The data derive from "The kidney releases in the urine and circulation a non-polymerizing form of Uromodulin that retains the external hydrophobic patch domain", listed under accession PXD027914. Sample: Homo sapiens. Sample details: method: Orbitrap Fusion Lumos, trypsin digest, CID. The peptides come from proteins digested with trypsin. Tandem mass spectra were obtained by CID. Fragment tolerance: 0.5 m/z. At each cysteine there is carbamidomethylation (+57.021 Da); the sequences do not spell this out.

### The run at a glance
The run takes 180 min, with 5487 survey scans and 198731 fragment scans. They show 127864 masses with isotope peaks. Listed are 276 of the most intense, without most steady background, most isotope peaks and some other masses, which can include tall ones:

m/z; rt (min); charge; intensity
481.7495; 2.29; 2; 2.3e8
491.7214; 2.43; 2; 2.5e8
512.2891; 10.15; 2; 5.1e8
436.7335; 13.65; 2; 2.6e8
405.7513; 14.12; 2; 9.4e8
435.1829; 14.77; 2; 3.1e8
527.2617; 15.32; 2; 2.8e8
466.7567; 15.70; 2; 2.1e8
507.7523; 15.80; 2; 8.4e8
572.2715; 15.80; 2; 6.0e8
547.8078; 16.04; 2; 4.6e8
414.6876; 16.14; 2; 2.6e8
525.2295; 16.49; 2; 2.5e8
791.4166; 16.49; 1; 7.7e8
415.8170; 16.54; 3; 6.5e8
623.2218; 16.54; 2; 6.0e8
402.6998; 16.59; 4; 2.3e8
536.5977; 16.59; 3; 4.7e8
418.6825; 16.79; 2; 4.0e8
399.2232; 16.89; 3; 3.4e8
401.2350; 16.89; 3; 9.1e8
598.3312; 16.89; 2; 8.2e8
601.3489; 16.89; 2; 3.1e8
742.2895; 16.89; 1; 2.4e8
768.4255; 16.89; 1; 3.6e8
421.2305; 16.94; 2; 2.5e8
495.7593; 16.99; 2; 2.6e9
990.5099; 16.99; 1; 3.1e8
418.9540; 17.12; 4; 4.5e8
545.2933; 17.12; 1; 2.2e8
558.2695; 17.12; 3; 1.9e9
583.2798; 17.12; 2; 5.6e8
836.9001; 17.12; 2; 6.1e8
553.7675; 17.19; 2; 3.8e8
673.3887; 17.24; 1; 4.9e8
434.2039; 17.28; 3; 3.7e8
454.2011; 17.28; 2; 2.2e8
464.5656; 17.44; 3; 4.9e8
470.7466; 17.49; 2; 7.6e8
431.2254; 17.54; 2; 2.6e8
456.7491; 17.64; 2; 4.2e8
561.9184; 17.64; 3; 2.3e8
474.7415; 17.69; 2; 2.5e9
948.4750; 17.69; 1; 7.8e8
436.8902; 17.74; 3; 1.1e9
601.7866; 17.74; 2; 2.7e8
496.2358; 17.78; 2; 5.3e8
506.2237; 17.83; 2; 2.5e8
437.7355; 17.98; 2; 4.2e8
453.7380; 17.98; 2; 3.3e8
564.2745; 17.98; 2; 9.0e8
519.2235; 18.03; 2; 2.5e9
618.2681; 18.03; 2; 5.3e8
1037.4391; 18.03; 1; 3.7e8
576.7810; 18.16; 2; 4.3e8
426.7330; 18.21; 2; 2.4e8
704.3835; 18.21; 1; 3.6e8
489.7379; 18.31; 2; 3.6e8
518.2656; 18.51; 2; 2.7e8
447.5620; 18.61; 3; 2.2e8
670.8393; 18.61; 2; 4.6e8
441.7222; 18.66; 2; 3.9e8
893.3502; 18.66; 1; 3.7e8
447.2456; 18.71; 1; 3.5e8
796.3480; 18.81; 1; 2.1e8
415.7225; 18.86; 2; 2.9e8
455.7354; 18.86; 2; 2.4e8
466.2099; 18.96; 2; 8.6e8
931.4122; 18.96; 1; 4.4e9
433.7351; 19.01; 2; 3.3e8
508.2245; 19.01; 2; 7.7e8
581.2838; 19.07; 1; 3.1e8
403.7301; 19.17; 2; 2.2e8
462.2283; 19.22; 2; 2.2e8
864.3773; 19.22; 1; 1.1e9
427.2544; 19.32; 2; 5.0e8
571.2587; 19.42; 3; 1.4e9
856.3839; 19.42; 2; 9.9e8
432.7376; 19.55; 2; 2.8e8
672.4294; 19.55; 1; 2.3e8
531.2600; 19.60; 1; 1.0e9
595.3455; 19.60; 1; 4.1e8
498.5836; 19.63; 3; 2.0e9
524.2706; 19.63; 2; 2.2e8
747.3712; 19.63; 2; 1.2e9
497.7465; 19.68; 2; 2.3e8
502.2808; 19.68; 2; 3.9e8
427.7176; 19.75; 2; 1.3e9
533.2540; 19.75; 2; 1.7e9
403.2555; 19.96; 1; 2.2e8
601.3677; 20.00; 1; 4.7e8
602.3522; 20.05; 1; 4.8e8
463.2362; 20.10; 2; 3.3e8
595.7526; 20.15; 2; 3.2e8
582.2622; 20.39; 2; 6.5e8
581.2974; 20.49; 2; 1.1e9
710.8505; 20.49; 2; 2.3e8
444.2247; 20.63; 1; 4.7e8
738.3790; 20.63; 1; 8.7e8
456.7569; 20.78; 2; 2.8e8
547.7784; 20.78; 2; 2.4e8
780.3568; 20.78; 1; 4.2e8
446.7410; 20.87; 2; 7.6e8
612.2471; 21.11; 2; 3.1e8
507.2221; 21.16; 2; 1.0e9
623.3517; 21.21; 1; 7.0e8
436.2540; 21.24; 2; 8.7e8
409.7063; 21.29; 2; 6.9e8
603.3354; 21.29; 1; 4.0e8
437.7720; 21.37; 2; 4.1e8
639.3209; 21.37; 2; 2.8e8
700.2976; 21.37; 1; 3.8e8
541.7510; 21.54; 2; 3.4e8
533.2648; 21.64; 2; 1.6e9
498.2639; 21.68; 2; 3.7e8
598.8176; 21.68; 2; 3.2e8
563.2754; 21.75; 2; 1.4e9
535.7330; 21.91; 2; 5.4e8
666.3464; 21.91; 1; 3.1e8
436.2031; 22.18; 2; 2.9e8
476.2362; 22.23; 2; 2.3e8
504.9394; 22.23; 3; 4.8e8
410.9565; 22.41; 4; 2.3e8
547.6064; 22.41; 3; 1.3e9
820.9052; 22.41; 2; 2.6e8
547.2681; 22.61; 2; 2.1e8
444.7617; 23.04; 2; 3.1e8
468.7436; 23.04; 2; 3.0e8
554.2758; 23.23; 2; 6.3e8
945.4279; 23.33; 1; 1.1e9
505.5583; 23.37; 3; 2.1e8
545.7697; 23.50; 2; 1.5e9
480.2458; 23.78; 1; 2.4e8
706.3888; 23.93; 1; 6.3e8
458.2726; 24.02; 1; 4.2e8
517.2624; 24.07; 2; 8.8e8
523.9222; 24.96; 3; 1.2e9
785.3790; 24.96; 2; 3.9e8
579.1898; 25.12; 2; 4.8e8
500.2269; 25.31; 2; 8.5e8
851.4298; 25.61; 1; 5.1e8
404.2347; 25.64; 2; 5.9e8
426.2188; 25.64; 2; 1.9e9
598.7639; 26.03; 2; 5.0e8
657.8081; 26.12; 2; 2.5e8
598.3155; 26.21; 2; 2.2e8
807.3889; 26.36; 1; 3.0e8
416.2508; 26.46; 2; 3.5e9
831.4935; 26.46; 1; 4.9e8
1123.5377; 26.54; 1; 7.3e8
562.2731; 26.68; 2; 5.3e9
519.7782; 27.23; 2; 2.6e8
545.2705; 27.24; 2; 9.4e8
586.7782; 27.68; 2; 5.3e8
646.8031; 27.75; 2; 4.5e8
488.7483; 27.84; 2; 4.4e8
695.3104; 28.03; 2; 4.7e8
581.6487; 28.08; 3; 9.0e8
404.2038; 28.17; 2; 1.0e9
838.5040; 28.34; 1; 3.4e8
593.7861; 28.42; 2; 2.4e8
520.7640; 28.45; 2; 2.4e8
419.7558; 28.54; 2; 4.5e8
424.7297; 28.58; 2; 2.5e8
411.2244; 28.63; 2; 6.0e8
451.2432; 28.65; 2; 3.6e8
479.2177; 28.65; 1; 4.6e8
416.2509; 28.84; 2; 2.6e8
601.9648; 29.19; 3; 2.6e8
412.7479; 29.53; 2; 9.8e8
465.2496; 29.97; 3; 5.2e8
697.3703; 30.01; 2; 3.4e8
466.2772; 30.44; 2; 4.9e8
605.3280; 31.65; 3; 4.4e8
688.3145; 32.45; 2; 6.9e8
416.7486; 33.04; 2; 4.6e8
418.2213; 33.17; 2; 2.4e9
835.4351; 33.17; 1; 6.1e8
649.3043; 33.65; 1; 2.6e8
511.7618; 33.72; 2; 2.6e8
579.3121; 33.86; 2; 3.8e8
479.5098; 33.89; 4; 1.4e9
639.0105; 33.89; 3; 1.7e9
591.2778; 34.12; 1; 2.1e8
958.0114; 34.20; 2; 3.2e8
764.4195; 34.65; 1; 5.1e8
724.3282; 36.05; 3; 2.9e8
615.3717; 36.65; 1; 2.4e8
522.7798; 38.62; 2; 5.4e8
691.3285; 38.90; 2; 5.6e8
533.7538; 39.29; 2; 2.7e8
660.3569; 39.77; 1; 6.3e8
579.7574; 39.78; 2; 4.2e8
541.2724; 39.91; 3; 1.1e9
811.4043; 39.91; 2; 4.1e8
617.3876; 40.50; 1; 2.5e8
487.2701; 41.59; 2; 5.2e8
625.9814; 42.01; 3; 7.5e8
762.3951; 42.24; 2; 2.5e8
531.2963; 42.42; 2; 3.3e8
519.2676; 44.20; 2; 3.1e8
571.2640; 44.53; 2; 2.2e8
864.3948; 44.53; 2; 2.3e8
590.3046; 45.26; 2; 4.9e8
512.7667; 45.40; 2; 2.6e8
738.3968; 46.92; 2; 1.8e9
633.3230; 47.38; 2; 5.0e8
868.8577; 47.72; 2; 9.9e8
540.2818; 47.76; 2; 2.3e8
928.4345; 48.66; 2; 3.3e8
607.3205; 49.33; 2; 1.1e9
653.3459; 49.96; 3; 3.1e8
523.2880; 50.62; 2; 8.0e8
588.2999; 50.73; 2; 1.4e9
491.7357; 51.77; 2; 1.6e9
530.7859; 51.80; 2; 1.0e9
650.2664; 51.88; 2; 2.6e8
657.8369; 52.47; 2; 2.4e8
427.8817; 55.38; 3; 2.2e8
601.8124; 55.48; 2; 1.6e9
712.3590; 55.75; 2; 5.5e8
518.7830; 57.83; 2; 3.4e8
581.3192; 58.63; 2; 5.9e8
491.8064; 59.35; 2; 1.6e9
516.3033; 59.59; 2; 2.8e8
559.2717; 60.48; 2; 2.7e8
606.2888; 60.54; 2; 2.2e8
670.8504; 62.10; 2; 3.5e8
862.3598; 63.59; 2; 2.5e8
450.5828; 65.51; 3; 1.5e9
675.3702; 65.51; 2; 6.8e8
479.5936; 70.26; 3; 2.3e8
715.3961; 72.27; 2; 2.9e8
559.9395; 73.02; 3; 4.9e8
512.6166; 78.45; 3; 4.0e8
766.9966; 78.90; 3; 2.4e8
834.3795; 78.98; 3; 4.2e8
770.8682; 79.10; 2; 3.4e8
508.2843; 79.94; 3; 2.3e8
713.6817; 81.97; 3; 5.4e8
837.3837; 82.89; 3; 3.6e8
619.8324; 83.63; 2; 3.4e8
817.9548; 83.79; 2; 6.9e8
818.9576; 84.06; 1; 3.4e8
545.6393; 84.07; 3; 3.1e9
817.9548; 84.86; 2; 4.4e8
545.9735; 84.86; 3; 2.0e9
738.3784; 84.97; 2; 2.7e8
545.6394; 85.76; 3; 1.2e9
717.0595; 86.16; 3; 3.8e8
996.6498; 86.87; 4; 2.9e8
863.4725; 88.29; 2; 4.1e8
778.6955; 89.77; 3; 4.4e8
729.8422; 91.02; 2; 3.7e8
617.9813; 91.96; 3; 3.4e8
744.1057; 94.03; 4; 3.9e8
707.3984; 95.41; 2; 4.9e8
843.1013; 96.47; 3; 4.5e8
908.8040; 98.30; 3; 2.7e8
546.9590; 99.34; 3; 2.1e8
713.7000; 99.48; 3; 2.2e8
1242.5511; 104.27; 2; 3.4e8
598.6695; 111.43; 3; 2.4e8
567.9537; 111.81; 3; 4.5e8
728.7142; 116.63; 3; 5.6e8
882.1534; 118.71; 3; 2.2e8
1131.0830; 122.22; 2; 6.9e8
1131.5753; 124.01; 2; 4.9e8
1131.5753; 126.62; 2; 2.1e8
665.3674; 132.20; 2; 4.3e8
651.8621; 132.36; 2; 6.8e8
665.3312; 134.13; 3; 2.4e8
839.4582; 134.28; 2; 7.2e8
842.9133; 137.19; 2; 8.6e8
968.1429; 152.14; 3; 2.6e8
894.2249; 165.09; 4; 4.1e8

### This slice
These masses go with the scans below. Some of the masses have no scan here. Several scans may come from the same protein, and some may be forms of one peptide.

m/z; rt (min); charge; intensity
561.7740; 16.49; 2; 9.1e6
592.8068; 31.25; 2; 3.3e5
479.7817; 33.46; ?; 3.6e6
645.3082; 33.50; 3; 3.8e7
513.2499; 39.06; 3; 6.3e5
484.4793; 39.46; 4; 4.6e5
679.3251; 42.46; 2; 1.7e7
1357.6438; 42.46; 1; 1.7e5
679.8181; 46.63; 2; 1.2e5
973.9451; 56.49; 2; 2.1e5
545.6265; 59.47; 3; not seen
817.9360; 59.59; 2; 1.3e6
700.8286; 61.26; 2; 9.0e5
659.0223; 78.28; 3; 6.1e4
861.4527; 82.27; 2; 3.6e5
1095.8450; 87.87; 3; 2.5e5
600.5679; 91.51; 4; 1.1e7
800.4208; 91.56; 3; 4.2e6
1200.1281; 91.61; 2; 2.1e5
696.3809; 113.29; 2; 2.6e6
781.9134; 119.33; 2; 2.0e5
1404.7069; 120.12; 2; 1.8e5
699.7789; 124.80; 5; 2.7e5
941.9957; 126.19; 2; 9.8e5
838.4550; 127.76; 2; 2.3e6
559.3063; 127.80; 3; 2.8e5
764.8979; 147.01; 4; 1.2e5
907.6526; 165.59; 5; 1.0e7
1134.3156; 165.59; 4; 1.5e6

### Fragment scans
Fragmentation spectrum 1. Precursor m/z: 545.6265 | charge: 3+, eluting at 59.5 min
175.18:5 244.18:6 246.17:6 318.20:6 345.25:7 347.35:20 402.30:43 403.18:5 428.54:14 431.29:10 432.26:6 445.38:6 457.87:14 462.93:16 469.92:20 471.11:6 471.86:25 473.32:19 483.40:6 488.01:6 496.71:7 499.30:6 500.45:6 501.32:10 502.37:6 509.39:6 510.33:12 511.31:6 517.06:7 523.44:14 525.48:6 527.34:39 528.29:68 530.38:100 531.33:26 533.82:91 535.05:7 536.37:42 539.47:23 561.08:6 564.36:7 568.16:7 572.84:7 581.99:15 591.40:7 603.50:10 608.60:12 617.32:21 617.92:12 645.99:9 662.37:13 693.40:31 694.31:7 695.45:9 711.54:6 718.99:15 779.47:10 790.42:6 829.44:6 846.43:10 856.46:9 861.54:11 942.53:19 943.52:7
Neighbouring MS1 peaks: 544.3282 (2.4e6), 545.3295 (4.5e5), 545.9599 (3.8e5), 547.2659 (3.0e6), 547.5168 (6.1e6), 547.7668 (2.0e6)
What each peak is:
175.18,y1 +R
246.17,y2 +A
345.25,y3 +V
402.30,y4 +G
473.32,y5 +A
530.38,y6 +G
693.40,y7 +Y
347.35,y7^2+
856.46,y8 +Y
536.37,y10^2+ +SQ
564.36,b5
779.47,b7 +SQ
942.53,b8 +Y
471.86,b8^2+
581.99,b10^2+ +YG
617.32,b11^2+ +A
645.99,b12^2+ +G
695.45,b13^2+ +V
527.34,y10-H2O^2+
462.93,b8-H2O^2+
572.84,b10-H2O^2+
403.18,y4 iso1
531.33,y6 iso1
694.31,y7 iso1
943.52,b8 iso1
Peptide call: LSHLLSQYYGAGVAR
ID confidence: secure
Protein: N-acetylmuramoyl-L-alanine amidase (PGLYRP2, Q96PD5)

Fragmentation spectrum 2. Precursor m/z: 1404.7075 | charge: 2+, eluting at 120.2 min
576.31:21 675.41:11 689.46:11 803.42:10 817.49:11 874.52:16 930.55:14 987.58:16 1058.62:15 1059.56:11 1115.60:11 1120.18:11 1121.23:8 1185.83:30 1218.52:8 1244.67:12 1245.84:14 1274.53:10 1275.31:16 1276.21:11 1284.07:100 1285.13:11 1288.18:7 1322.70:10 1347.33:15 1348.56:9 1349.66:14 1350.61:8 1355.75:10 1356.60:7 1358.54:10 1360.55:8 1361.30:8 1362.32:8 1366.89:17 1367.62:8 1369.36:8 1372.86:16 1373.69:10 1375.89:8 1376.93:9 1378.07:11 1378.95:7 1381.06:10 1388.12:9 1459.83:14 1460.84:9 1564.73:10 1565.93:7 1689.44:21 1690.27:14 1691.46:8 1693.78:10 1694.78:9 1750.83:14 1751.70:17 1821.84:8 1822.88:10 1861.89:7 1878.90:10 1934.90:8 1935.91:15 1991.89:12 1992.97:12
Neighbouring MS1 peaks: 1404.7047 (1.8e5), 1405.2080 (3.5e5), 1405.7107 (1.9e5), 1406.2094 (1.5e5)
What each peak is:
675.41,y7
803.42,y8 +Q
874.52,y9 +A
987.58,y10 +L
1115.60,y11 +Q
1244.67,y12 +E
1372.86,y13 +Q
1459.83,y14 +S
1750.83,y16 +CM
1878.90,y17 +Q
1991.89,y18 +L
1185.83,y21^2+ +HLQ
1284.07,y23^2+ +PV
689.46,b6
817.49,b7 +Q
930.55,b8 +L
1058.62,b9 +Q
1218.52,b10 +C
1349.66,b11 +M
1564.73,b13 +SQ
1693.78,b14 +E
1821.84,b15 +Q
1934.90,b16 +L
1245.84,b22^2+
1355.75,y13-NH3
1861.89,y17-NH3
576.31,y6 or b5
1059.56,b9 iso1
1350.61,b11 iso1
1356.60,y13-NH3 iso1
1373.69,y13 iso1
1460.84,y14 iso1
1694.78,b14 iso1
1751.70,y16 iso1
1822.88,b15 iso1
1992.97,y18 iso1
Peptide call: LEPVHLQLQCMSQEQLAQVAAN[Deamidated]ATK
ID confidence: favoured
Alternative assignments: LEPVHLQLQCMSQEQLAQ[Deamidated]VAANATK, outside chance
Localization is not certain.
Protein: N-acetylmuramoyl-L-alanine amidase (PGLYRP2, Q96PD5)

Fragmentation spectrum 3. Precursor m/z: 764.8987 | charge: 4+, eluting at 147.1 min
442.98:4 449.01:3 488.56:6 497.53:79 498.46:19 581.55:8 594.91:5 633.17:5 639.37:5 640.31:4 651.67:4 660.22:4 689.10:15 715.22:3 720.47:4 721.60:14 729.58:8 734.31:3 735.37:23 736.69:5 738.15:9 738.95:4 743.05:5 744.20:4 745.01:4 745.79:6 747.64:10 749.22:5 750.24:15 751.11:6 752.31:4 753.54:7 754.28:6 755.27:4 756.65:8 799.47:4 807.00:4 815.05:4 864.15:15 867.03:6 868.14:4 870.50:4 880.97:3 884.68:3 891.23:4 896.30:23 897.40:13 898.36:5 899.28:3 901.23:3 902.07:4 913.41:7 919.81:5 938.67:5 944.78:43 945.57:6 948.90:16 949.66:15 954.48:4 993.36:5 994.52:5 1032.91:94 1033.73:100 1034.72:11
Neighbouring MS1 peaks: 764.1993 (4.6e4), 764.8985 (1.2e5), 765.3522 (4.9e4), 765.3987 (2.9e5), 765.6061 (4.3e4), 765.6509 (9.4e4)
What each peak is:
639.37,y5
799.47,y6 +C
896.30,y7 +P
993.36,y8 +P
497.53,y8^2+
948.90,b16^2+
1032.91,b18^2+ +PA
689.10,b18^3+
897.40,y7 iso1
Peptide call: LLQ[Deamidated]LPLGFLYVHHTYVPAPPCTDFTR
ID confidence: outside chance
Protein: N-acetylmuramoyl-L-alanine amidase (PGLYRP2, Q96PD5), if the peptide is right

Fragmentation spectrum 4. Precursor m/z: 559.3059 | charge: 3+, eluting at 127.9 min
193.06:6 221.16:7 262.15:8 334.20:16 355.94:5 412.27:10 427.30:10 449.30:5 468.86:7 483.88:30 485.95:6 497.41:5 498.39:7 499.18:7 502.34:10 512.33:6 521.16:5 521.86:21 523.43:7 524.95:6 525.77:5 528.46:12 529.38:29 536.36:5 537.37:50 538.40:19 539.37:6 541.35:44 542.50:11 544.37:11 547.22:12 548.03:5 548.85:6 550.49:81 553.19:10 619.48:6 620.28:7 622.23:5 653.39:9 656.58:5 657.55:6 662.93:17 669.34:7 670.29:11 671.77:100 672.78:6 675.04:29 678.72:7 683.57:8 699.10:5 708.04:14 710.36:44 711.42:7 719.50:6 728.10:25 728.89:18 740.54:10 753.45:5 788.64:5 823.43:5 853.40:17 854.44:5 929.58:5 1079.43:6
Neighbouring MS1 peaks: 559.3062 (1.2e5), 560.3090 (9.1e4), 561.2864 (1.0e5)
What each peak is:
262.15,y2 +SR
653.39,y5 +DYL
710.36,y6 +G
823.43,y7 +L
412.27,y7^2+
468.86,y8^2+ +I
547.22,y10^2+ +GV
740.54,b8
853.40,b9 +I
427.30,b9^2+
483.88,b10^2+ +L
512.33,b11^2+ +G
708.04,b14^2+ +DYL
711.42,y6 iso1
854.44,b9 iso1
Peptide call: LNGALDGVILGDYLSR
ID confidence: secure
Protein: N-acetylmuramoyl-L-alanine amidase (PGLYRP2, Q96PD5)

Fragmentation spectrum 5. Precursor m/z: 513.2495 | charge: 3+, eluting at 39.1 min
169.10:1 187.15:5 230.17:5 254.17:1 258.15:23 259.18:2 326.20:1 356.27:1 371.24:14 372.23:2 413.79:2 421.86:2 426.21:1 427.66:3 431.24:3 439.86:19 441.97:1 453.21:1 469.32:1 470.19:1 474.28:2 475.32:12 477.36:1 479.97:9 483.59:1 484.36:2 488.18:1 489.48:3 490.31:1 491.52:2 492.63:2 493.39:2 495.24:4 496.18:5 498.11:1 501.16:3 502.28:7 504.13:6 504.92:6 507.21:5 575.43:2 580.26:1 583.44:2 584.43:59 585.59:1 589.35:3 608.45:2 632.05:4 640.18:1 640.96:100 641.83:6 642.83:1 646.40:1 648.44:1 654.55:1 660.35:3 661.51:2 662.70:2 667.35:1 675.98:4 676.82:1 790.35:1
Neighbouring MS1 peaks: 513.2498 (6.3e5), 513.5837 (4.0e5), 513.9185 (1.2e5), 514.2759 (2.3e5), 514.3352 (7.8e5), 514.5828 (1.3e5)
What each peak is:
439.86,y8^2+
475.32,y9^2+ +A
584.43,y11^2+ +MS
640.96,y12^2+ +L
258.15,b2 +AW
371.24,b3 +L
502.28,b4 +M
589.35,b5 +S
660.35,b6 +A
479.97,b9^2+ +PNS
575.43,y11-H2O^2+
484.36,b4-H2O
230.17,a2
474.28,a4
372.23,b3 iso1
Peptide call: AWLMSAPNSGPHNR
ID confidence: secure
Protein: N-acetylmuramoyl-L-alanine amidase (PGLYRP2, Q96PD5)

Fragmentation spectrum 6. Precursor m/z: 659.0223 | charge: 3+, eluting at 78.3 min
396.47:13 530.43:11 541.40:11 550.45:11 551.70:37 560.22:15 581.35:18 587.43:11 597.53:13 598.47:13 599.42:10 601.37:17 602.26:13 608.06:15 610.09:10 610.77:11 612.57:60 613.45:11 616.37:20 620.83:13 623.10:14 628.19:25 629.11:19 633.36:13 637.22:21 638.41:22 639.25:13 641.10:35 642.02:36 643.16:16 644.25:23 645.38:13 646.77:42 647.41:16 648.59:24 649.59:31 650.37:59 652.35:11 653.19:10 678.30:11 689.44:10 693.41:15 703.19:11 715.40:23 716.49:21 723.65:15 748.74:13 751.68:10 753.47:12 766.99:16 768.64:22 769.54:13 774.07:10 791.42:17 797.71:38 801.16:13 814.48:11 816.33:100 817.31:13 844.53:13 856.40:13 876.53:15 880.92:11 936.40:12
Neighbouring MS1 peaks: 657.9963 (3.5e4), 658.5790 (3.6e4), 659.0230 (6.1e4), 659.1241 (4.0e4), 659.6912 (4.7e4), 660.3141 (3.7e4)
Compared with scan 1, the neutral mass is about 340.19 Da heavier. Recurring here: scan 1's y6, y7 and y8. Moved by the same mass, divided by the ion's charge: that scan's b8^2+ to 642.02 (b11^2+ here), b12^2+ to 816.33 (b15^2+ here).
What each peak is:
530.43,y6
693.41,y7 +Y
856.40,y8 +Y
649.59,y12^2+
541.40,b5
678.30,b6 +H
791.42,b7 +L
396.47,b7^2+
642.02,b11^2+
723.65,b12^2+ +Y
816.33,b15^2+ +GAG
Peptide call: RPSLSHLLSQYYGAGVAR
ID confidence: favoured
Protein: N-acetylmuramoyl-L-alanine amidase (PGLYRP2, Q96PD5), if the peptide is right

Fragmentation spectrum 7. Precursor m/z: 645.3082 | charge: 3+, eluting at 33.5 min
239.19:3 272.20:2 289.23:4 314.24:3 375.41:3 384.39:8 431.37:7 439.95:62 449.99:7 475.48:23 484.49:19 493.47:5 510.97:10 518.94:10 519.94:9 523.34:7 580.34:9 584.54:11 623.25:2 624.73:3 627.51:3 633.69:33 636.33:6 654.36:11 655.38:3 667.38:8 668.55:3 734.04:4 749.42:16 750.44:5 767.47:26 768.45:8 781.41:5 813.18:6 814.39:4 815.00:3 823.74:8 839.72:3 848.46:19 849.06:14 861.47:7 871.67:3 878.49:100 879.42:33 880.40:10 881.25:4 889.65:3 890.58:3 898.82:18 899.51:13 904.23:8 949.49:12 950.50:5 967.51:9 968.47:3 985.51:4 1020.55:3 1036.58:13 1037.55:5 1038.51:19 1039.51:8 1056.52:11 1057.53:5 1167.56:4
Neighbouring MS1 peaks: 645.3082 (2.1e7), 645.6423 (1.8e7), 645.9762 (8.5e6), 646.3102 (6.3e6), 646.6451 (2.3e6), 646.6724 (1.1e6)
Against scan 5, the neutral mass is about 396.18 Da heavier. Shared peaks include that scan's y8^2+, y9^2+ and y11^2+. Moved by the same mass: scan 5's b2 to 654.36 (b6 here), b3 to 767.47 (b7 here), b5 to 985.51 (b9 here), b6 to 1056.52 (b10 here).
What each peak is:
289.23,y2 +NR
523.34,y4 +PH
580.34,y5 +G
667.38,y6 +S
781.41,y7 +N
878.49,y8 +P
439.95,y8^2+
949.49,y9 +A
475.48,y9^2+
1036.58,y10 +S
518.94,y10^2+
1167.56,y11 +M
584.54,y11^2+
734.04,y13^2+ +WL
813.18,y15^2+ +SA
848.46,y16^2+ +A
898.82,y17^2+ +T
239.19,b2 +HT
654.36,b6
767.47,b7 +L
985.51,b9 +MS
493.47,b9^2+
1056.52,b10 +A
272.20,y2-NH3
861.47,y8-NH3
636.33,b6-H2O
749.42,b7-H2O
967.51,b9-H2O
484.49,b9-H2O^2+
1038.51,b10-H2O
655.38,b6 iso1
668.55,y6 iso1
750.44,b7-H2O iso1
768.45,b7 iso1
879.42,y8 iso1
950.50,y9 iso1
968.47,b9-H2O iso1
1037.55,y10 iso1
1039.51,b10-H2O iso1
1057.53,b10 iso1
Peptide call: HTASAWLMSAPNSGPHNR
ID confidence: secure
Protein: N-acetylmuramoyl-L-alanine amidase (PGLYRP2, Q96PD5)

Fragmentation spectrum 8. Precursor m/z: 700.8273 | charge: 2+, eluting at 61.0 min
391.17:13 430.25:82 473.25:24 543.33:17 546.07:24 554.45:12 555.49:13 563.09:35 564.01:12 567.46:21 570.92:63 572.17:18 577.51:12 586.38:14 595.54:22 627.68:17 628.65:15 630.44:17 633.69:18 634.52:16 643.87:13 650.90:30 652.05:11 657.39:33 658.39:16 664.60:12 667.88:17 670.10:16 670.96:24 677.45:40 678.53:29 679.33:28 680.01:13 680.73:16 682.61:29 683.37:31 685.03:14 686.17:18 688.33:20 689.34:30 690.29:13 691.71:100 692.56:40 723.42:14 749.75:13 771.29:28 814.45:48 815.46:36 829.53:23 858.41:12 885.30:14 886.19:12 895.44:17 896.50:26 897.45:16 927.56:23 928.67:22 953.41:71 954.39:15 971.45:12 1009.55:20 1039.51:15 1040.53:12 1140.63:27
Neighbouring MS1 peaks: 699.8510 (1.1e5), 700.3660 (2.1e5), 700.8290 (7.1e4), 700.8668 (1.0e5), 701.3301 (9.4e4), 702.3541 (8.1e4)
What each peak is:
430.25,y4
543.33,y5 +L
630.44,y6 +S
829.53,y8 +QA
1140.63,y11 +PDV
570.92,y11^2+
650.90,y12^2+ +C
473.25,b4
771.29,b7 +VQA
858.41,b8 +S
971.45,b9 +L
953.41,b9-H2O
691.71,precursor-H2O^2+
Peptide call: [Carbamyl]-GCPDVQASLPDAK
ID confidence: probable
Protein: N-acetylmuramoyl-L-alanine amidase (PGLYRP2, Q96PD5)

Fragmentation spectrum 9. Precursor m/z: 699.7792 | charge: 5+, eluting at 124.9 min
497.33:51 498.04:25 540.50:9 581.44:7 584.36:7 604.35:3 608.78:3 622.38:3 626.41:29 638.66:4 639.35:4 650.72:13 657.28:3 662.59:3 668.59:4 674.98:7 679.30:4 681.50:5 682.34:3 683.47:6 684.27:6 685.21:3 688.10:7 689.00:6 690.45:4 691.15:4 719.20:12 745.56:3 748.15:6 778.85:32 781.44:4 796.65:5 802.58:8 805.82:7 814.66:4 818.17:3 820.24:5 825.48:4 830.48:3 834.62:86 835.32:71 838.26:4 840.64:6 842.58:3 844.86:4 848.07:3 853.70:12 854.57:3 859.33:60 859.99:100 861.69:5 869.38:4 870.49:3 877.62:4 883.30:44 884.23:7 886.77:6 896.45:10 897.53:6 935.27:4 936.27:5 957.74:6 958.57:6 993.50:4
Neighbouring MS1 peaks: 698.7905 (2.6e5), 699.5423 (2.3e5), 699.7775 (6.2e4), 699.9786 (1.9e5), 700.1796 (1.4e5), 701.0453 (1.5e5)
What each peak is: -
Peptide call: unassigned

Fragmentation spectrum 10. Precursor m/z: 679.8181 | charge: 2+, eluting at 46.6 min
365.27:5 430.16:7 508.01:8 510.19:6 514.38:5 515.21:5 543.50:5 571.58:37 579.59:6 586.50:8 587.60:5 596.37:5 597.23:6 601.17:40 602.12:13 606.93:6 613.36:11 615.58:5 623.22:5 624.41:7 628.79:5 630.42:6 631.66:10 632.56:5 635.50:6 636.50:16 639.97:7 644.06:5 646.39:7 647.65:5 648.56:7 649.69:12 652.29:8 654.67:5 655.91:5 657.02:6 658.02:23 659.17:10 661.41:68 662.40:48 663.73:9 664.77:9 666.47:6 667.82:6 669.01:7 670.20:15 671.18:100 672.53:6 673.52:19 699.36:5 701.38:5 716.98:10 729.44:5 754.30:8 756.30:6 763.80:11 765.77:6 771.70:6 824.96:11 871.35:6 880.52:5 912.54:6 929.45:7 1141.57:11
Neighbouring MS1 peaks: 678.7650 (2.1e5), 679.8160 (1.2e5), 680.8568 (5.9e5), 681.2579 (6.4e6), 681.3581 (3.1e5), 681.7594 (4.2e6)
Compared with scan 8, the neutral mass is about 42.02 Da lighter. The peaks in common include scan 8's y5 and y6. Shifted by that mass: that scan's b7 to 729.44.
What each peak is:
543.50,y5
630.42,y6 +S
571.58,y11^2+
658.02,b6
729.44,b7 +A
613.36,y6-NH3
1141.57,y11 or b11
671.18,precursor-H2O^2+
659.17,b6 iso1
Peptide call: GCPDVQ[Deamidated]ASLPDAK
ID confidence: probable
Protein: N-acetylmuramoyl-L-alanine amidase (PGLYRP2, Q96PD5)

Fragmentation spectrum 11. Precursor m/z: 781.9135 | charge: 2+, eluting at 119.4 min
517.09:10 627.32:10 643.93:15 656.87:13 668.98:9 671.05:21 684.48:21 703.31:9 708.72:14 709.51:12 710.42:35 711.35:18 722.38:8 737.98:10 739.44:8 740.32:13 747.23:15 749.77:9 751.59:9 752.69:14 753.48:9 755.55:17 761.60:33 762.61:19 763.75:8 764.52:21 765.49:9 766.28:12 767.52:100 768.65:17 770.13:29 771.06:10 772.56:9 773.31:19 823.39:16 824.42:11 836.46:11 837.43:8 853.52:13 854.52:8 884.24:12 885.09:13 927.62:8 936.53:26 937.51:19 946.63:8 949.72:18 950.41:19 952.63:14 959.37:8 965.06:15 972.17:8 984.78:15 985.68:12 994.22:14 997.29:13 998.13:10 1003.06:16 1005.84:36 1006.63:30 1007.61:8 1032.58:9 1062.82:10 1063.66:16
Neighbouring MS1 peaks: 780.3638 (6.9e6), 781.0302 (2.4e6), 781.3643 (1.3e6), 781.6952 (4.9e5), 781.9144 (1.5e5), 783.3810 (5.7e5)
Relative to scan 4, the neutral mass is about 113.08 Da lighter. Shared peaks include scan 4's y6 and y7. Moved by the same mass: that scan's b8 to 627.32 (b7 here), b9 to 740.32 (b8 here).
What each peak is:
710.42,y6
823.39,y7 +L
936.53,y8 +I
627.32,b7
740.32,b8 +I
853.52,b9 +L
722.38,b8-H2O
836.46,b9-NH3
711.35,y6 iso1
854.52,b9 iso1
937.51,y8 iso1
Peptide call: NGALDGVILGDYLSR
ID confidence: uncertain
Protein: N-acetylmuramoyl-L-alanine amidase (PGLYRP2, Q96PD5), if the peptide is right

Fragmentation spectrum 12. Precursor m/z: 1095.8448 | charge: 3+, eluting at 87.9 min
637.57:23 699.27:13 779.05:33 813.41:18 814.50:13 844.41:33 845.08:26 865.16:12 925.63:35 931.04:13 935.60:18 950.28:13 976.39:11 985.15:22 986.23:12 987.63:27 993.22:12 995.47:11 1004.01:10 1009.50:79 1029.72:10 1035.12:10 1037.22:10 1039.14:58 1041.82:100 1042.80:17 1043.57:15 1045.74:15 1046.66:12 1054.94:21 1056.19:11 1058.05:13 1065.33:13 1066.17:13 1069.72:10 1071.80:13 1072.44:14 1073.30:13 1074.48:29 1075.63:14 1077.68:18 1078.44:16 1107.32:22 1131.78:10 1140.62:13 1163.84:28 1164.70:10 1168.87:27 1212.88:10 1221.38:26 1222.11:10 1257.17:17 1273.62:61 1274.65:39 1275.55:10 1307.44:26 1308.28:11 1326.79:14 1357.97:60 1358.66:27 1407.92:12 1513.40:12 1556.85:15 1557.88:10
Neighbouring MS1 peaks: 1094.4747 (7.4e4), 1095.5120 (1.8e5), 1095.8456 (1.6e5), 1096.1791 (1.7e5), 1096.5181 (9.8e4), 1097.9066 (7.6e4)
What each peak is:
1140.62,y11
935.60,y18^2+
1107.32,y22^2+
1163.84,y23^2+ +I
1221.38,y24^2+ +D
1307.44,y26^2+ +TA
1357.97,y27^2+ +T
1513.40,y30^2+ +PDV
1009.50,y30^3+
1556.85,y31^2+ +S
844.41,b9
1072.44,b11 +DI
993.22,b21^2+
Peptide call: DGSPDVTTADIGANTPDATKGCPDVQASLPDAK selected as M+1
ID confidence: favoured
Alternative assignments: DGSPDVTTADIGAN[Deamidated]TPDATKGCPDVQASLPDAK, outside chance; DGSPDVTTADIGANTPDATKGCPDVQ[Deamidated]ASLPDAK, outside chance
Protein: N-acetylmuramoyl-L-alanine amidase (PGLYRP2, Q96PD5), if the peptide is right

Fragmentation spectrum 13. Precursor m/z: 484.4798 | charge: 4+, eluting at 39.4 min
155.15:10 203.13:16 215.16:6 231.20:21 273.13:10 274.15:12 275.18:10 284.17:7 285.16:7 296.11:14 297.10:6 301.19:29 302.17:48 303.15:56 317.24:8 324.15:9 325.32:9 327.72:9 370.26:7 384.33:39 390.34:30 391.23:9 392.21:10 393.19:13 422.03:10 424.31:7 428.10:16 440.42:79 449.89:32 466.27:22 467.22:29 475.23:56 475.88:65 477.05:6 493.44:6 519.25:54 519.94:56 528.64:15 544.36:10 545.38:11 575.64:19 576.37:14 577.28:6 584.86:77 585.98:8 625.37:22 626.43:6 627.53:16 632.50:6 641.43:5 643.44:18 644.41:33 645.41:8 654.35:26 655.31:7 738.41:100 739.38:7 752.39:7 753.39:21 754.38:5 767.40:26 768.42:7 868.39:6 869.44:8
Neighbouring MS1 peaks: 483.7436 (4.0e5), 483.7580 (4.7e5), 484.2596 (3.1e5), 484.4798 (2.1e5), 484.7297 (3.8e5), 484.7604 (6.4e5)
Compared with scan 7, this peptide measures about 0.99 Da heavier. The peaks in common include scan 7's b6, b7, b9^2+, y8^2+, y9^2+, y10^2+ and y11^2+.
What each peak is:
440.42,y8^2+
475.88,y9^2+ +A
519.25,y10^2+ +S
584.86,y11^2+ +M
390.34,y11^3+
641.43,y12^2+ +L
428.10,y12^3+
654.35,b6
327.72,b6^2+
767.40,b7 +L
384.33,b7^2+
449.89,b8^2+ +M
493.44,b9^2+ +S
528.64,b10^2+ +A
273.13,y2-NH3
625.37,b12-H2O^2+
655.31,b6 iso1
768.42,b7 iso1
Peptide call: HTASAWLMSAPNSGPHN[Deamidated]R
ID confidence: favoured
Alternative assignments: HTASAWLMSAPN[Deamidated]SGPHNR, outside chance
Localization is not certain.
Protein: N-acetylmuramoyl-L-alanine amidase (PGLYRP2, Q96PD5)

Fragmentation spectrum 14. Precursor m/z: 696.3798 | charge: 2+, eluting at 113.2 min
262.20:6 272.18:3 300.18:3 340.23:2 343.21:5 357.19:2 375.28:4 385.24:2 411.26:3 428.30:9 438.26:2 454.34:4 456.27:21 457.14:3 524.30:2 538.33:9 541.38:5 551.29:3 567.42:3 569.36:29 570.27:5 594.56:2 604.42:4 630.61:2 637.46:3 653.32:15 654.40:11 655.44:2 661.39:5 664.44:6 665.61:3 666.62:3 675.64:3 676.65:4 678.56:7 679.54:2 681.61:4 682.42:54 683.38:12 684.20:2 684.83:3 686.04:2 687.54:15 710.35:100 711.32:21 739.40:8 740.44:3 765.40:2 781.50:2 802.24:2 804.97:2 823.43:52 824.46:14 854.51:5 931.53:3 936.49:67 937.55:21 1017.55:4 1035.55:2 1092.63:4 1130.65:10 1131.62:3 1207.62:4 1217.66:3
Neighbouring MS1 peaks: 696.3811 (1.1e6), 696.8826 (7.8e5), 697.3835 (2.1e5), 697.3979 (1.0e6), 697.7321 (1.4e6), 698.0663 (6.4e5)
Compared with scan 4, the neutral mass is about 284.15 Da lighter. The peaks in common include that scan's y2, y5, y6 and y7. Moved by the same mass: scan 4's b8 to 456.27 (b5 here), b9 to 569.36 (b6 here).
What each peak is:
262.20,y2 +SR
375.28,y3 +L
538.33,y4 +Y
653.32,y5 +D
710.35,y6 +G
823.43,y7 +L
936.49,y8 +I
1035.55,y9 +V
1092.63,y10 +G
1207.62,y11 +D
604.42,y11^2+
300.18,b3 +ALD
456.27,b5 +GV
569.36,b6 +I
682.42,b7 +L
739.40,b8 +G
854.51,b9 +D
1130.65,b11 +YL
1217.66,b12 +S
438.26,b5-H2O
551.29,b6-H2O
664.44,b7-H2O
272.18,a3
428.30,a5
541.38,a6
687.54,precursor-H2O^2+
457.14,b5 iso1
570.27,b6 iso1
665.61,b7-H2O iso1
683.38,b7 iso1
711.32,y6 iso1
740.44,b8 iso1
824.46,y7 iso1
937.55,y8 iso1
1131.62,b11 iso1
Peptide call: ALDGVILGDYLSR
ID confidence: secure
Protein: N-acetylmuramoyl-L-alanine amidase (PGLYRP2, Q96PD5)

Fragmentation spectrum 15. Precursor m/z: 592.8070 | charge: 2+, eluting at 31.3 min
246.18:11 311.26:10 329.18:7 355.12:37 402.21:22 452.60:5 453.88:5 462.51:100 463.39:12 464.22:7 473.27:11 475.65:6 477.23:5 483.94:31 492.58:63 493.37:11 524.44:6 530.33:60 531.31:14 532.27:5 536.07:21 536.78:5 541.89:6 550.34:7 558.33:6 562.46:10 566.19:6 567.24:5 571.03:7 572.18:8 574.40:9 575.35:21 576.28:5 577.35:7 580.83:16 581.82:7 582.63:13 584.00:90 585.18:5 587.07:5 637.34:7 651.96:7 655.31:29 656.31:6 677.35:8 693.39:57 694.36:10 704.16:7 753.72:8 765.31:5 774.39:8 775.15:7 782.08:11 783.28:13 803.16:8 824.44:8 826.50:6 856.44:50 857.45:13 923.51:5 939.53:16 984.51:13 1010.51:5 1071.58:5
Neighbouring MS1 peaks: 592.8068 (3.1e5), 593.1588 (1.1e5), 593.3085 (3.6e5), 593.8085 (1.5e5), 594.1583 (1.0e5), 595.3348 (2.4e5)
Relative to scan 1, the neutral mass is about 450.26 Da lighter. Recurring here: scan 1's y2, y4, y5, y6, y7 and y8. Shifted by that mass: scan 1's b7 to 329.18 (b3 here).
What each peak is:
246.18,y2 +AR
402.21,y4 +GV
473.27,y5 +A
530.33,y6 +G
693.39,y7 +Y
856.44,y8 +Y
984.51,y9 +Q
492.58,y9^2+
1071.58,y10 +S
329.18,b3 +LSQ
655.31,b5 +YY
783.28,b7 +GA
939.53,b9 +GV
1010.51,b10 +A
311.26,b3-H2O
637.34,b5-H2O
765.31,b7-H2O
584.00,precursor-H2O^2+
531.31,y6 iso1
656.31,b5 iso1
857.45,y8 iso1
Peptide call: LSQYYGAGVAR
ID confidence: secure
Protein: N-acetylmuramoyl-L-alanine amidase (PGLYRP2, Q96PD5)

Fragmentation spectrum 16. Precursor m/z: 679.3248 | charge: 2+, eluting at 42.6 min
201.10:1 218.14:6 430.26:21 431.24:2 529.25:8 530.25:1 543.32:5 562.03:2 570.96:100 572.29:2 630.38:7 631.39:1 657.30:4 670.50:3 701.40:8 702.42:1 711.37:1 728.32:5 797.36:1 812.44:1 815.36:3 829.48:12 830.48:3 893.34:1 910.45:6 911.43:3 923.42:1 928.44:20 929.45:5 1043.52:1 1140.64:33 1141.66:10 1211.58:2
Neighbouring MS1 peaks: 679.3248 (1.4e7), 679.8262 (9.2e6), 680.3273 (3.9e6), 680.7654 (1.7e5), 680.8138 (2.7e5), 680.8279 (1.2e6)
Against scan 8, the neutral mass is about 43.01 Da lighter. Recurring here: that scan's y5, y6, y8, y11 and y11^2+. Shifted by that mass: scan 8's b7 to 728.32, b8 to 815.36.
What each peak is:
543.32,y5
630.38,y6 +S
701.40,y7 +A
829.48,y8 +Q
1140.64,y11 +PDV
570.96,y11^2+
529.25,b5
657.30,b6 +Q
728.32,b7 +A
815.36,b8 +S
1211.58,b12
797.36,b8-H2O
430.26,y4 or b4
928.44,b9 or y9
670.50,precursor-H2O^2+
530.25,b5 iso1
631.39,y6 iso1
702.42,y7 iso1
830.48,y8 iso1
1141.66,y11 iso1
Peptide call: GCPDVQASLPDAK
ID confidence: secure
Protein: N-acetylmuramoyl-L-alanine amidase (PGLYRP2, Q96PD5)

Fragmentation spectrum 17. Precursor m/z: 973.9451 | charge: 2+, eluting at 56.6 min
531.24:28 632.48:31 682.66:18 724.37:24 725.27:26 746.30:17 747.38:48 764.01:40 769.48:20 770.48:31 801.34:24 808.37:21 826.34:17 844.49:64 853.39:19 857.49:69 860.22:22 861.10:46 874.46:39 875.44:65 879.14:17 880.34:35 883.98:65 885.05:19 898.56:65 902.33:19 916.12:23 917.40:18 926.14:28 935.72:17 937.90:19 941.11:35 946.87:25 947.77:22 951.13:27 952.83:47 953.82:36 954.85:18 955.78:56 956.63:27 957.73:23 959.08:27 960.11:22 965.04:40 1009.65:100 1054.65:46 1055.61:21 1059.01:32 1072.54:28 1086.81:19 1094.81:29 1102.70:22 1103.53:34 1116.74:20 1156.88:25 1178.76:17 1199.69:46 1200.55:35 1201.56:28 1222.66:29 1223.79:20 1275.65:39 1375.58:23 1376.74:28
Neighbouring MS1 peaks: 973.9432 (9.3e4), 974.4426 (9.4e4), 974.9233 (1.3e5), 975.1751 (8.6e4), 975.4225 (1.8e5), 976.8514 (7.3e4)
What each peak is:
531.24,y5
632.48,y6 +T
747.38,y7 +N[Deamidated]
875.44,y9 +GA
1103.53,y11 +DI
1275.65,y13 +TA
1376.74,y14 +T
1072.54,b11
826.34,b9-H2O
844.49,b9 or y17^2+
965.04,precursor-H2O^2+
Peptide call: DGSPDVTTADIGAN[Deamidated]TPDATK
ID confidence: probable
Protein: N-acetylmuramoyl-L-alanine amidase (PGLYRP2, Q96PD5)

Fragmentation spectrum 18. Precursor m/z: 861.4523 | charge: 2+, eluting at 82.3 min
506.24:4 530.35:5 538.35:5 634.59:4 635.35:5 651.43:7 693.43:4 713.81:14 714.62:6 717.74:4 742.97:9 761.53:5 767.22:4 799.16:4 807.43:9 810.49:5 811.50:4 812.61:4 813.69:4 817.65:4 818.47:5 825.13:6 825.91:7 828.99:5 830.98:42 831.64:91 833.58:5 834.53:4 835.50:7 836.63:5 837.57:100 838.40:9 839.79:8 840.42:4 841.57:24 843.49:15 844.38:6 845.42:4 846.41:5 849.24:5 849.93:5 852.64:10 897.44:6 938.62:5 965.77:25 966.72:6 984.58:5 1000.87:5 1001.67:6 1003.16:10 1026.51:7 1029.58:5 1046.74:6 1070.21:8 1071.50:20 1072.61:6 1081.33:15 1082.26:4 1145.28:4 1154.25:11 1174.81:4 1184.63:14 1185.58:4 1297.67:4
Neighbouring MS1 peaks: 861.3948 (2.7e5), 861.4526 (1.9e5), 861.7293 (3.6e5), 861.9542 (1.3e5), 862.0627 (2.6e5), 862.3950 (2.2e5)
Relative to scan 1, this peptide measures about 87.03 Da heavier. The peaks in common include that scan's y6 and y7. Moved by the same mass: scan 1's b5 to 651.43 (b6 here), b8 to 1029.58 (b9 here).
What each peak is:
530.35,y6
693.43,y7 +Y
984.58,y9 +QY
1071.50,y10 +S
1184.63,y11 +L
1297.67,y12 +L
538.35,b5
651.43,b6 +L
1029.58,b9 +SQY
852.64,precursor-H2O^2+
1072.61,y10 iso1
1185.58,y11 iso1
Peptide call: SLSHLLSQYYGAGVAR
ID confidence: probable
Protein: N-acetylmuramoyl-L-alanine amidase (PGLYRP2, Q96PD5)

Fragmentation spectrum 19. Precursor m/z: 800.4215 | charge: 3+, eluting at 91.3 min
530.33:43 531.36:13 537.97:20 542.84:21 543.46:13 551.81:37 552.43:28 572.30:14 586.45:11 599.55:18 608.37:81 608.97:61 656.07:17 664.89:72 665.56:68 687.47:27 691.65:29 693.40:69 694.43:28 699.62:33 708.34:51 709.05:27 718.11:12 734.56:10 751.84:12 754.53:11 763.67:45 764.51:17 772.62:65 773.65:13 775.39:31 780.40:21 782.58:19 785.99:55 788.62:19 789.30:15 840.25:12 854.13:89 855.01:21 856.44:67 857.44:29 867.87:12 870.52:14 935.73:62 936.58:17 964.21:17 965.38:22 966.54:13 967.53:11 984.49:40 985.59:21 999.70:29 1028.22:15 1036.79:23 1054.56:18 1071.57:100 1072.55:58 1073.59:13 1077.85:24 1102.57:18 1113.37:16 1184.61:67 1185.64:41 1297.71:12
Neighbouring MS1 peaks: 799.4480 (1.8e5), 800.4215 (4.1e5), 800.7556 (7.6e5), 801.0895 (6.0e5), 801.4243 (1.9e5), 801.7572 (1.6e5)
Relative to scan 18, the neutral mass is about 677.35 Da heavier. The peaks in common include that scan's y6, y7, y9, y10, y11 and y12.
What each peak is:
530.33,y6
693.40,y7 +Y
856.44,y8 +Y
984.49,y9 +Q
1071.57,y10 +S
1184.61,y11 +L
1297.71,y12 +L
718.11,y13^2+ +H
1036.79,y19^2+
1102.57,b10
551.81,b10^2+
608.37,b11^2+ +L
664.89,b12^2+ +L
708.34,b13^2+ +S
772.62,b14^2+ +Q
854.13,b15^2+ +Y
935.73,b16^2+ +Y
964.21,b17^2+ +G
999.70,b18^2+ +A
1028.22,b19^2+ +G
1077.85,b20^2+ +V
1113.37,b21^2+ +A
656.07,b12-H2O^2+
531.36,y6 iso1
694.43,y7 iso1
857.44,y8 iso1
985.59,y9 iso1
1072.55,y10 iso1
1185.64,y11 iso1
Peptide call: TPEPRPSLSHLLSQYYGAGVAR
ID confidence: secure
Protein: N-acetylmuramoyl-L-alanine amidase (PGLYRP2, Q96PD5)

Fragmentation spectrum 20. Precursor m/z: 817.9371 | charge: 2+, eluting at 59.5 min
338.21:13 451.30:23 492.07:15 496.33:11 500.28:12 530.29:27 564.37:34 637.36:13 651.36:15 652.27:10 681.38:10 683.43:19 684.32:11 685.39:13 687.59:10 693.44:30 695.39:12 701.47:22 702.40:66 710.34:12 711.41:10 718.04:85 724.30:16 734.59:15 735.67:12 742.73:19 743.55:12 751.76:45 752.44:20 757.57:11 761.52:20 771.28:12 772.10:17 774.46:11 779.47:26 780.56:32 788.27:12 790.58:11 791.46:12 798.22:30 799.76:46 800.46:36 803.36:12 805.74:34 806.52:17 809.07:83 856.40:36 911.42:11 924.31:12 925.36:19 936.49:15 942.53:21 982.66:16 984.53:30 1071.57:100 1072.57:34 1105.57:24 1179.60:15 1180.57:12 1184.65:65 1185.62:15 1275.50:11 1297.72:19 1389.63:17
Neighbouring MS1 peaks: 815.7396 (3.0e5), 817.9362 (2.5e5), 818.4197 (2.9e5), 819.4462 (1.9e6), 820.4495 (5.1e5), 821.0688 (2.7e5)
The same neutral mass as scan 1, in a different charge state and at about the same time. Recurring here: scan 1's b5, b7, b8, y6, y7 and y8.
What each peak is:
530.29,y6
693.44,y7 +Y
856.40,y8 +Y
984.53,y9 +Q
1071.57,y10 +S
1184.65,y11 +L
1297.72,y12 +L
718.04,y13^2+ +H
338.21,b3 +LSH
451.30,b4 +L
564.37,b5 +L
651.36,b6 +S
779.47,b7 +Q
942.53,b8 +Y
1105.57,b9 +Y
1389.63,b13
761.52,y14^2+ or b7-H2O
809.07,precursor-H2O^2+
1072.57,y10 iso1
1185.62,y11 iso1
Peptide call: LSHLLSQYYGAGVAR
ID confidence: secure
Protein: N-acetylmuramoyl-L-alanine amidase (PGLYRP2, Q96PD5)

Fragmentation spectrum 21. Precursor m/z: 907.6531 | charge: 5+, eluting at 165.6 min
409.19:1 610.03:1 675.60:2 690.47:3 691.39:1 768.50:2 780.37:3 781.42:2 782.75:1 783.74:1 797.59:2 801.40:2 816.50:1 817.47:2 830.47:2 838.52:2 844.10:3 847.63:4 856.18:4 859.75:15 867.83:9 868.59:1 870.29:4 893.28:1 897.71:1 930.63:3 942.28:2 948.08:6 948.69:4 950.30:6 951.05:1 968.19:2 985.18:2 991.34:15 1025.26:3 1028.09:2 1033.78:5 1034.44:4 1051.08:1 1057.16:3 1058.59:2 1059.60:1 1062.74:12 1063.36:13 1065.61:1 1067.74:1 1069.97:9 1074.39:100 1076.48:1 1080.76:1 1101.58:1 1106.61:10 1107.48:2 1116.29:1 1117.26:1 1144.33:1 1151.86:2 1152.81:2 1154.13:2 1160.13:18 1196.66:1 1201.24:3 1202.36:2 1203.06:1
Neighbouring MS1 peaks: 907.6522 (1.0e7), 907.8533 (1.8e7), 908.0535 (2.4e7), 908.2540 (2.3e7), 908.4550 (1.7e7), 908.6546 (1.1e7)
What each peak is:
690.47,y6
1151.86,y21^2+
1201.24,y22^2+ +V
867.83,y24^3+ +AQ
1062.74,y29^3+
1106.61,y30^3+ +M
817.47,b7
930.63,b8 +L
1058.59,b9 +Q
847.63,b14^2+
691.39,y6 iso1
1059.60,b9 iso1
Peptide call: LEPVHLQLQCMSQEQLAQVAAN[Deamidated]ATKEFTEAFLGCPAIHPR
ID confidence: uncertain
Protein: N-acetylmuramoyl-L-alanine amidase (PGLYRP2, Q96PD5), if the peptide is right

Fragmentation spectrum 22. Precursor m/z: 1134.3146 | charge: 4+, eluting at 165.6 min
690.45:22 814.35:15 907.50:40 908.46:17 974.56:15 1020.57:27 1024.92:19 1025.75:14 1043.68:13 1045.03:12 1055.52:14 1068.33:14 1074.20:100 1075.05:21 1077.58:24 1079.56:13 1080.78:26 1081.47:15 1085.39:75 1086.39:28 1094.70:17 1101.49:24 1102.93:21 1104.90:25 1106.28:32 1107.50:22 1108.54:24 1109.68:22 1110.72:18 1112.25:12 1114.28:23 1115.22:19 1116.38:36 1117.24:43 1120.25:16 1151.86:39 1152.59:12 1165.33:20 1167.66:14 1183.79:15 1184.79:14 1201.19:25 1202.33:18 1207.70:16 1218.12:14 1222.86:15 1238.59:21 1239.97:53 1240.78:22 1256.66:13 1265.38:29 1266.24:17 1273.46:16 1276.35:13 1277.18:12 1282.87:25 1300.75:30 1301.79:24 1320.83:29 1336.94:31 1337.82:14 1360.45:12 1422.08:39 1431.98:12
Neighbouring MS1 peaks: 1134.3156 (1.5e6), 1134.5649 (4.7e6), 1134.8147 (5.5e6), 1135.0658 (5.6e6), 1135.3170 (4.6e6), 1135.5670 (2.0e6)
What each peak is:
690.45,y6
907.50,y8 +GC
1020.57,y9 +L
1167.66,y10 +F
1238.59,y11 +A
1080.78,y19^2+
1116.38,y20^2+ +A
1151.86,y21^2+ +A
1201.19,y22^2+ +V
1265.38,y23^2+ +Q
1300.75,y24^2+ +A
1106.28,y30^3+
1239.97,y33^3+ +LQC
1117.24,b19^2+
1152.59,b20^2+ +A
1422.08,b38^3+
908.46,y8 iso1
Peptide call: LEPVHLQLQCMSQEQLAQVAAN[Deamidated]ATKEFTEAFLGCPAIHPR
ID confidence: favoured
Protein: N-acetylmuramoyl-L-alanine amidase (PGLYRP2, Q96PD5), if the peptide is right

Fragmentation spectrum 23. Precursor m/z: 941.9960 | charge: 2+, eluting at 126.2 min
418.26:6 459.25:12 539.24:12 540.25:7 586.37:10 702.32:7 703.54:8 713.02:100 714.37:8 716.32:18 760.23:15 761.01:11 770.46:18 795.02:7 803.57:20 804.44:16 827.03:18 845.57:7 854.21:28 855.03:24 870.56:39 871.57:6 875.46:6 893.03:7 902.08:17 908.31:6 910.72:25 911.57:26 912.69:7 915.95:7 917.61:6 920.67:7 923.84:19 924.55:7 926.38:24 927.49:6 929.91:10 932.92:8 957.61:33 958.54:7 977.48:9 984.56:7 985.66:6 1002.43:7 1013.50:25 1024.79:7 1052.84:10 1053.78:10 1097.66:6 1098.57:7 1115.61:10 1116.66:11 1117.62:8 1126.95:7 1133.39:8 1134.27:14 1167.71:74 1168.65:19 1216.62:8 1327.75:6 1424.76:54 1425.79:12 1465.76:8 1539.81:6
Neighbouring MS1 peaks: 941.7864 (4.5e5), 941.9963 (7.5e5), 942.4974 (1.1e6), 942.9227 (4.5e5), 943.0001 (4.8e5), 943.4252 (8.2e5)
What each peak is:
418.26,y4
870.56,y8
957.61,y9 +S
1167.71,y11 +PL
1327.75,y12 +C
1424.76,y13 +P
713.02,y13^2+
1539.81,y14 +D
770.46,y14^2+
827.03,y15^2+ +L
459.25,b4
716.32,b6 +PC
926.38,b8 +PL
1013.50,b9 +S
1465.76,b13
539.24,b5-NH3
908.31,b8-H2O
932.92,precursor-H2O^2+
871.57,y8 iso1
927.49,b8 iso1
958.54,y9 iso1
1168.65,y11 iso1
1425.79,y13 iso1
Peptide call: TELDPCPLSPELLGLTK
ID confidence: secure
Protein: N-acetylmuramoyl-L-alanine amidase (PGLYRP2, Q96PD5)

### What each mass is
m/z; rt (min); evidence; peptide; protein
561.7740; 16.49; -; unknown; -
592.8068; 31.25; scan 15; LSQYYGAGVAR; PGLYRP2
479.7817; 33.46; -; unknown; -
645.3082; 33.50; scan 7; HTASAWLMSAPNSGPHNR; PGLYRP2
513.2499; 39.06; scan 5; AWLMSAPNSGPHNR; PGLYRP2
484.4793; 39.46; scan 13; HTASAWLMSAPNSGPHN[Deamidated]R (site uncertain); PGLYRP2
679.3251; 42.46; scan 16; GCPDVQASLPDAK; PGLYRP2
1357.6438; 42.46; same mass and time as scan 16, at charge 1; GCPDVQASLPDAK; PGLYRP2
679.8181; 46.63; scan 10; GCPDVQ[Deamidated]ASLPDAK; PGLYRP2
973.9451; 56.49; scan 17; DGSPDVTTADIGAN[Deamidated]TPDATK; PGLYRP2
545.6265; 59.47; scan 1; LSHLLSQYYGAGVAR; PGLYRP2
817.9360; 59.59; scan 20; LSHLLSQYYGAGVAR; PGLYRP2
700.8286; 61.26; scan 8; [Carbamyl]-GCPDVQASLPDAK; PGLYRP2
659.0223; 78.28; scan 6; RPSLSHLLSQYYGAGVAR (uncertain); PGLYRP2, if the peptide is right
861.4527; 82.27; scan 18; SLSHLLSQYYGAGVAR; PGLYRP2
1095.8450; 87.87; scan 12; DGSPDVTTADIGANTPDATKGCPDVQASLPDAK selected as M+1 (uncertain); PGLYRP2, if the peptide is right
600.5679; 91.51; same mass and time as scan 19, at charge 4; TPEPRPSLSHLLSQYYGAGVAR; PGLYRP2
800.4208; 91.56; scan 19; TPEPRPSLSHLLSQYYGAGVAR; PGLYRP2
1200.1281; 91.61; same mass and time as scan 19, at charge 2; TPEPRPSLSHLLSQYYGAGVAR; PGLYRP2
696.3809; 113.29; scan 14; ALDGVILGDYLSR; PGLYRP2
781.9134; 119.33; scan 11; NGALDGVILGDYLSR (uncertain); PGLYRP2, if the peptide is right
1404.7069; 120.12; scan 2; LEPVHLQLQCMSQEQLAQVAAN[Deamidated]ATK (site uncertain); PGLYRP2
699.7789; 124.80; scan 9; unknown; -
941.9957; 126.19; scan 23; TELDPCPLSPELLGLTK; PGLYRP2
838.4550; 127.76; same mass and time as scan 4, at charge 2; LNGALDGVILGDYLSR; PGLYRP2
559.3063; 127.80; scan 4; LNGALDGVILGDYLSR; PGLYRP2
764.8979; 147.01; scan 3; LLQ[Deamidated]LPLGFLYVHHTYVPAPPCTDFTR (only a guess); PGLYRP2, if the peptide is right
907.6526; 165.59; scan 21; LEPVHLQLQCMSQEQLAQVAAN[Deamidated]ATKEFTEAFLGCPAIHPR (uncertain); PGLYRP2, if the peptide is right
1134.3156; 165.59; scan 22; LEPVHLQLQCMSQEQLAQVAAN[Deamidated]ATKEFTEAFLGCPAIHPR (uncertain); PGLYRP2, if the peptide is right

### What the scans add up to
- Scans 1, 2, 4, 5, 7, 8, 10, 13, 14, 15, 16, 17, 18, 19, 20 and 23: 12 peptides of N-acetylmuramoyl-L-alanine amidase (PGLYRP2, Q96PD5). These scans cover residues 48-65, 79-95, 175-207, 273-310 and 346-370 of its 576 residues. Scans 3, 6, 11, 12, 21 and 22 may belong here too.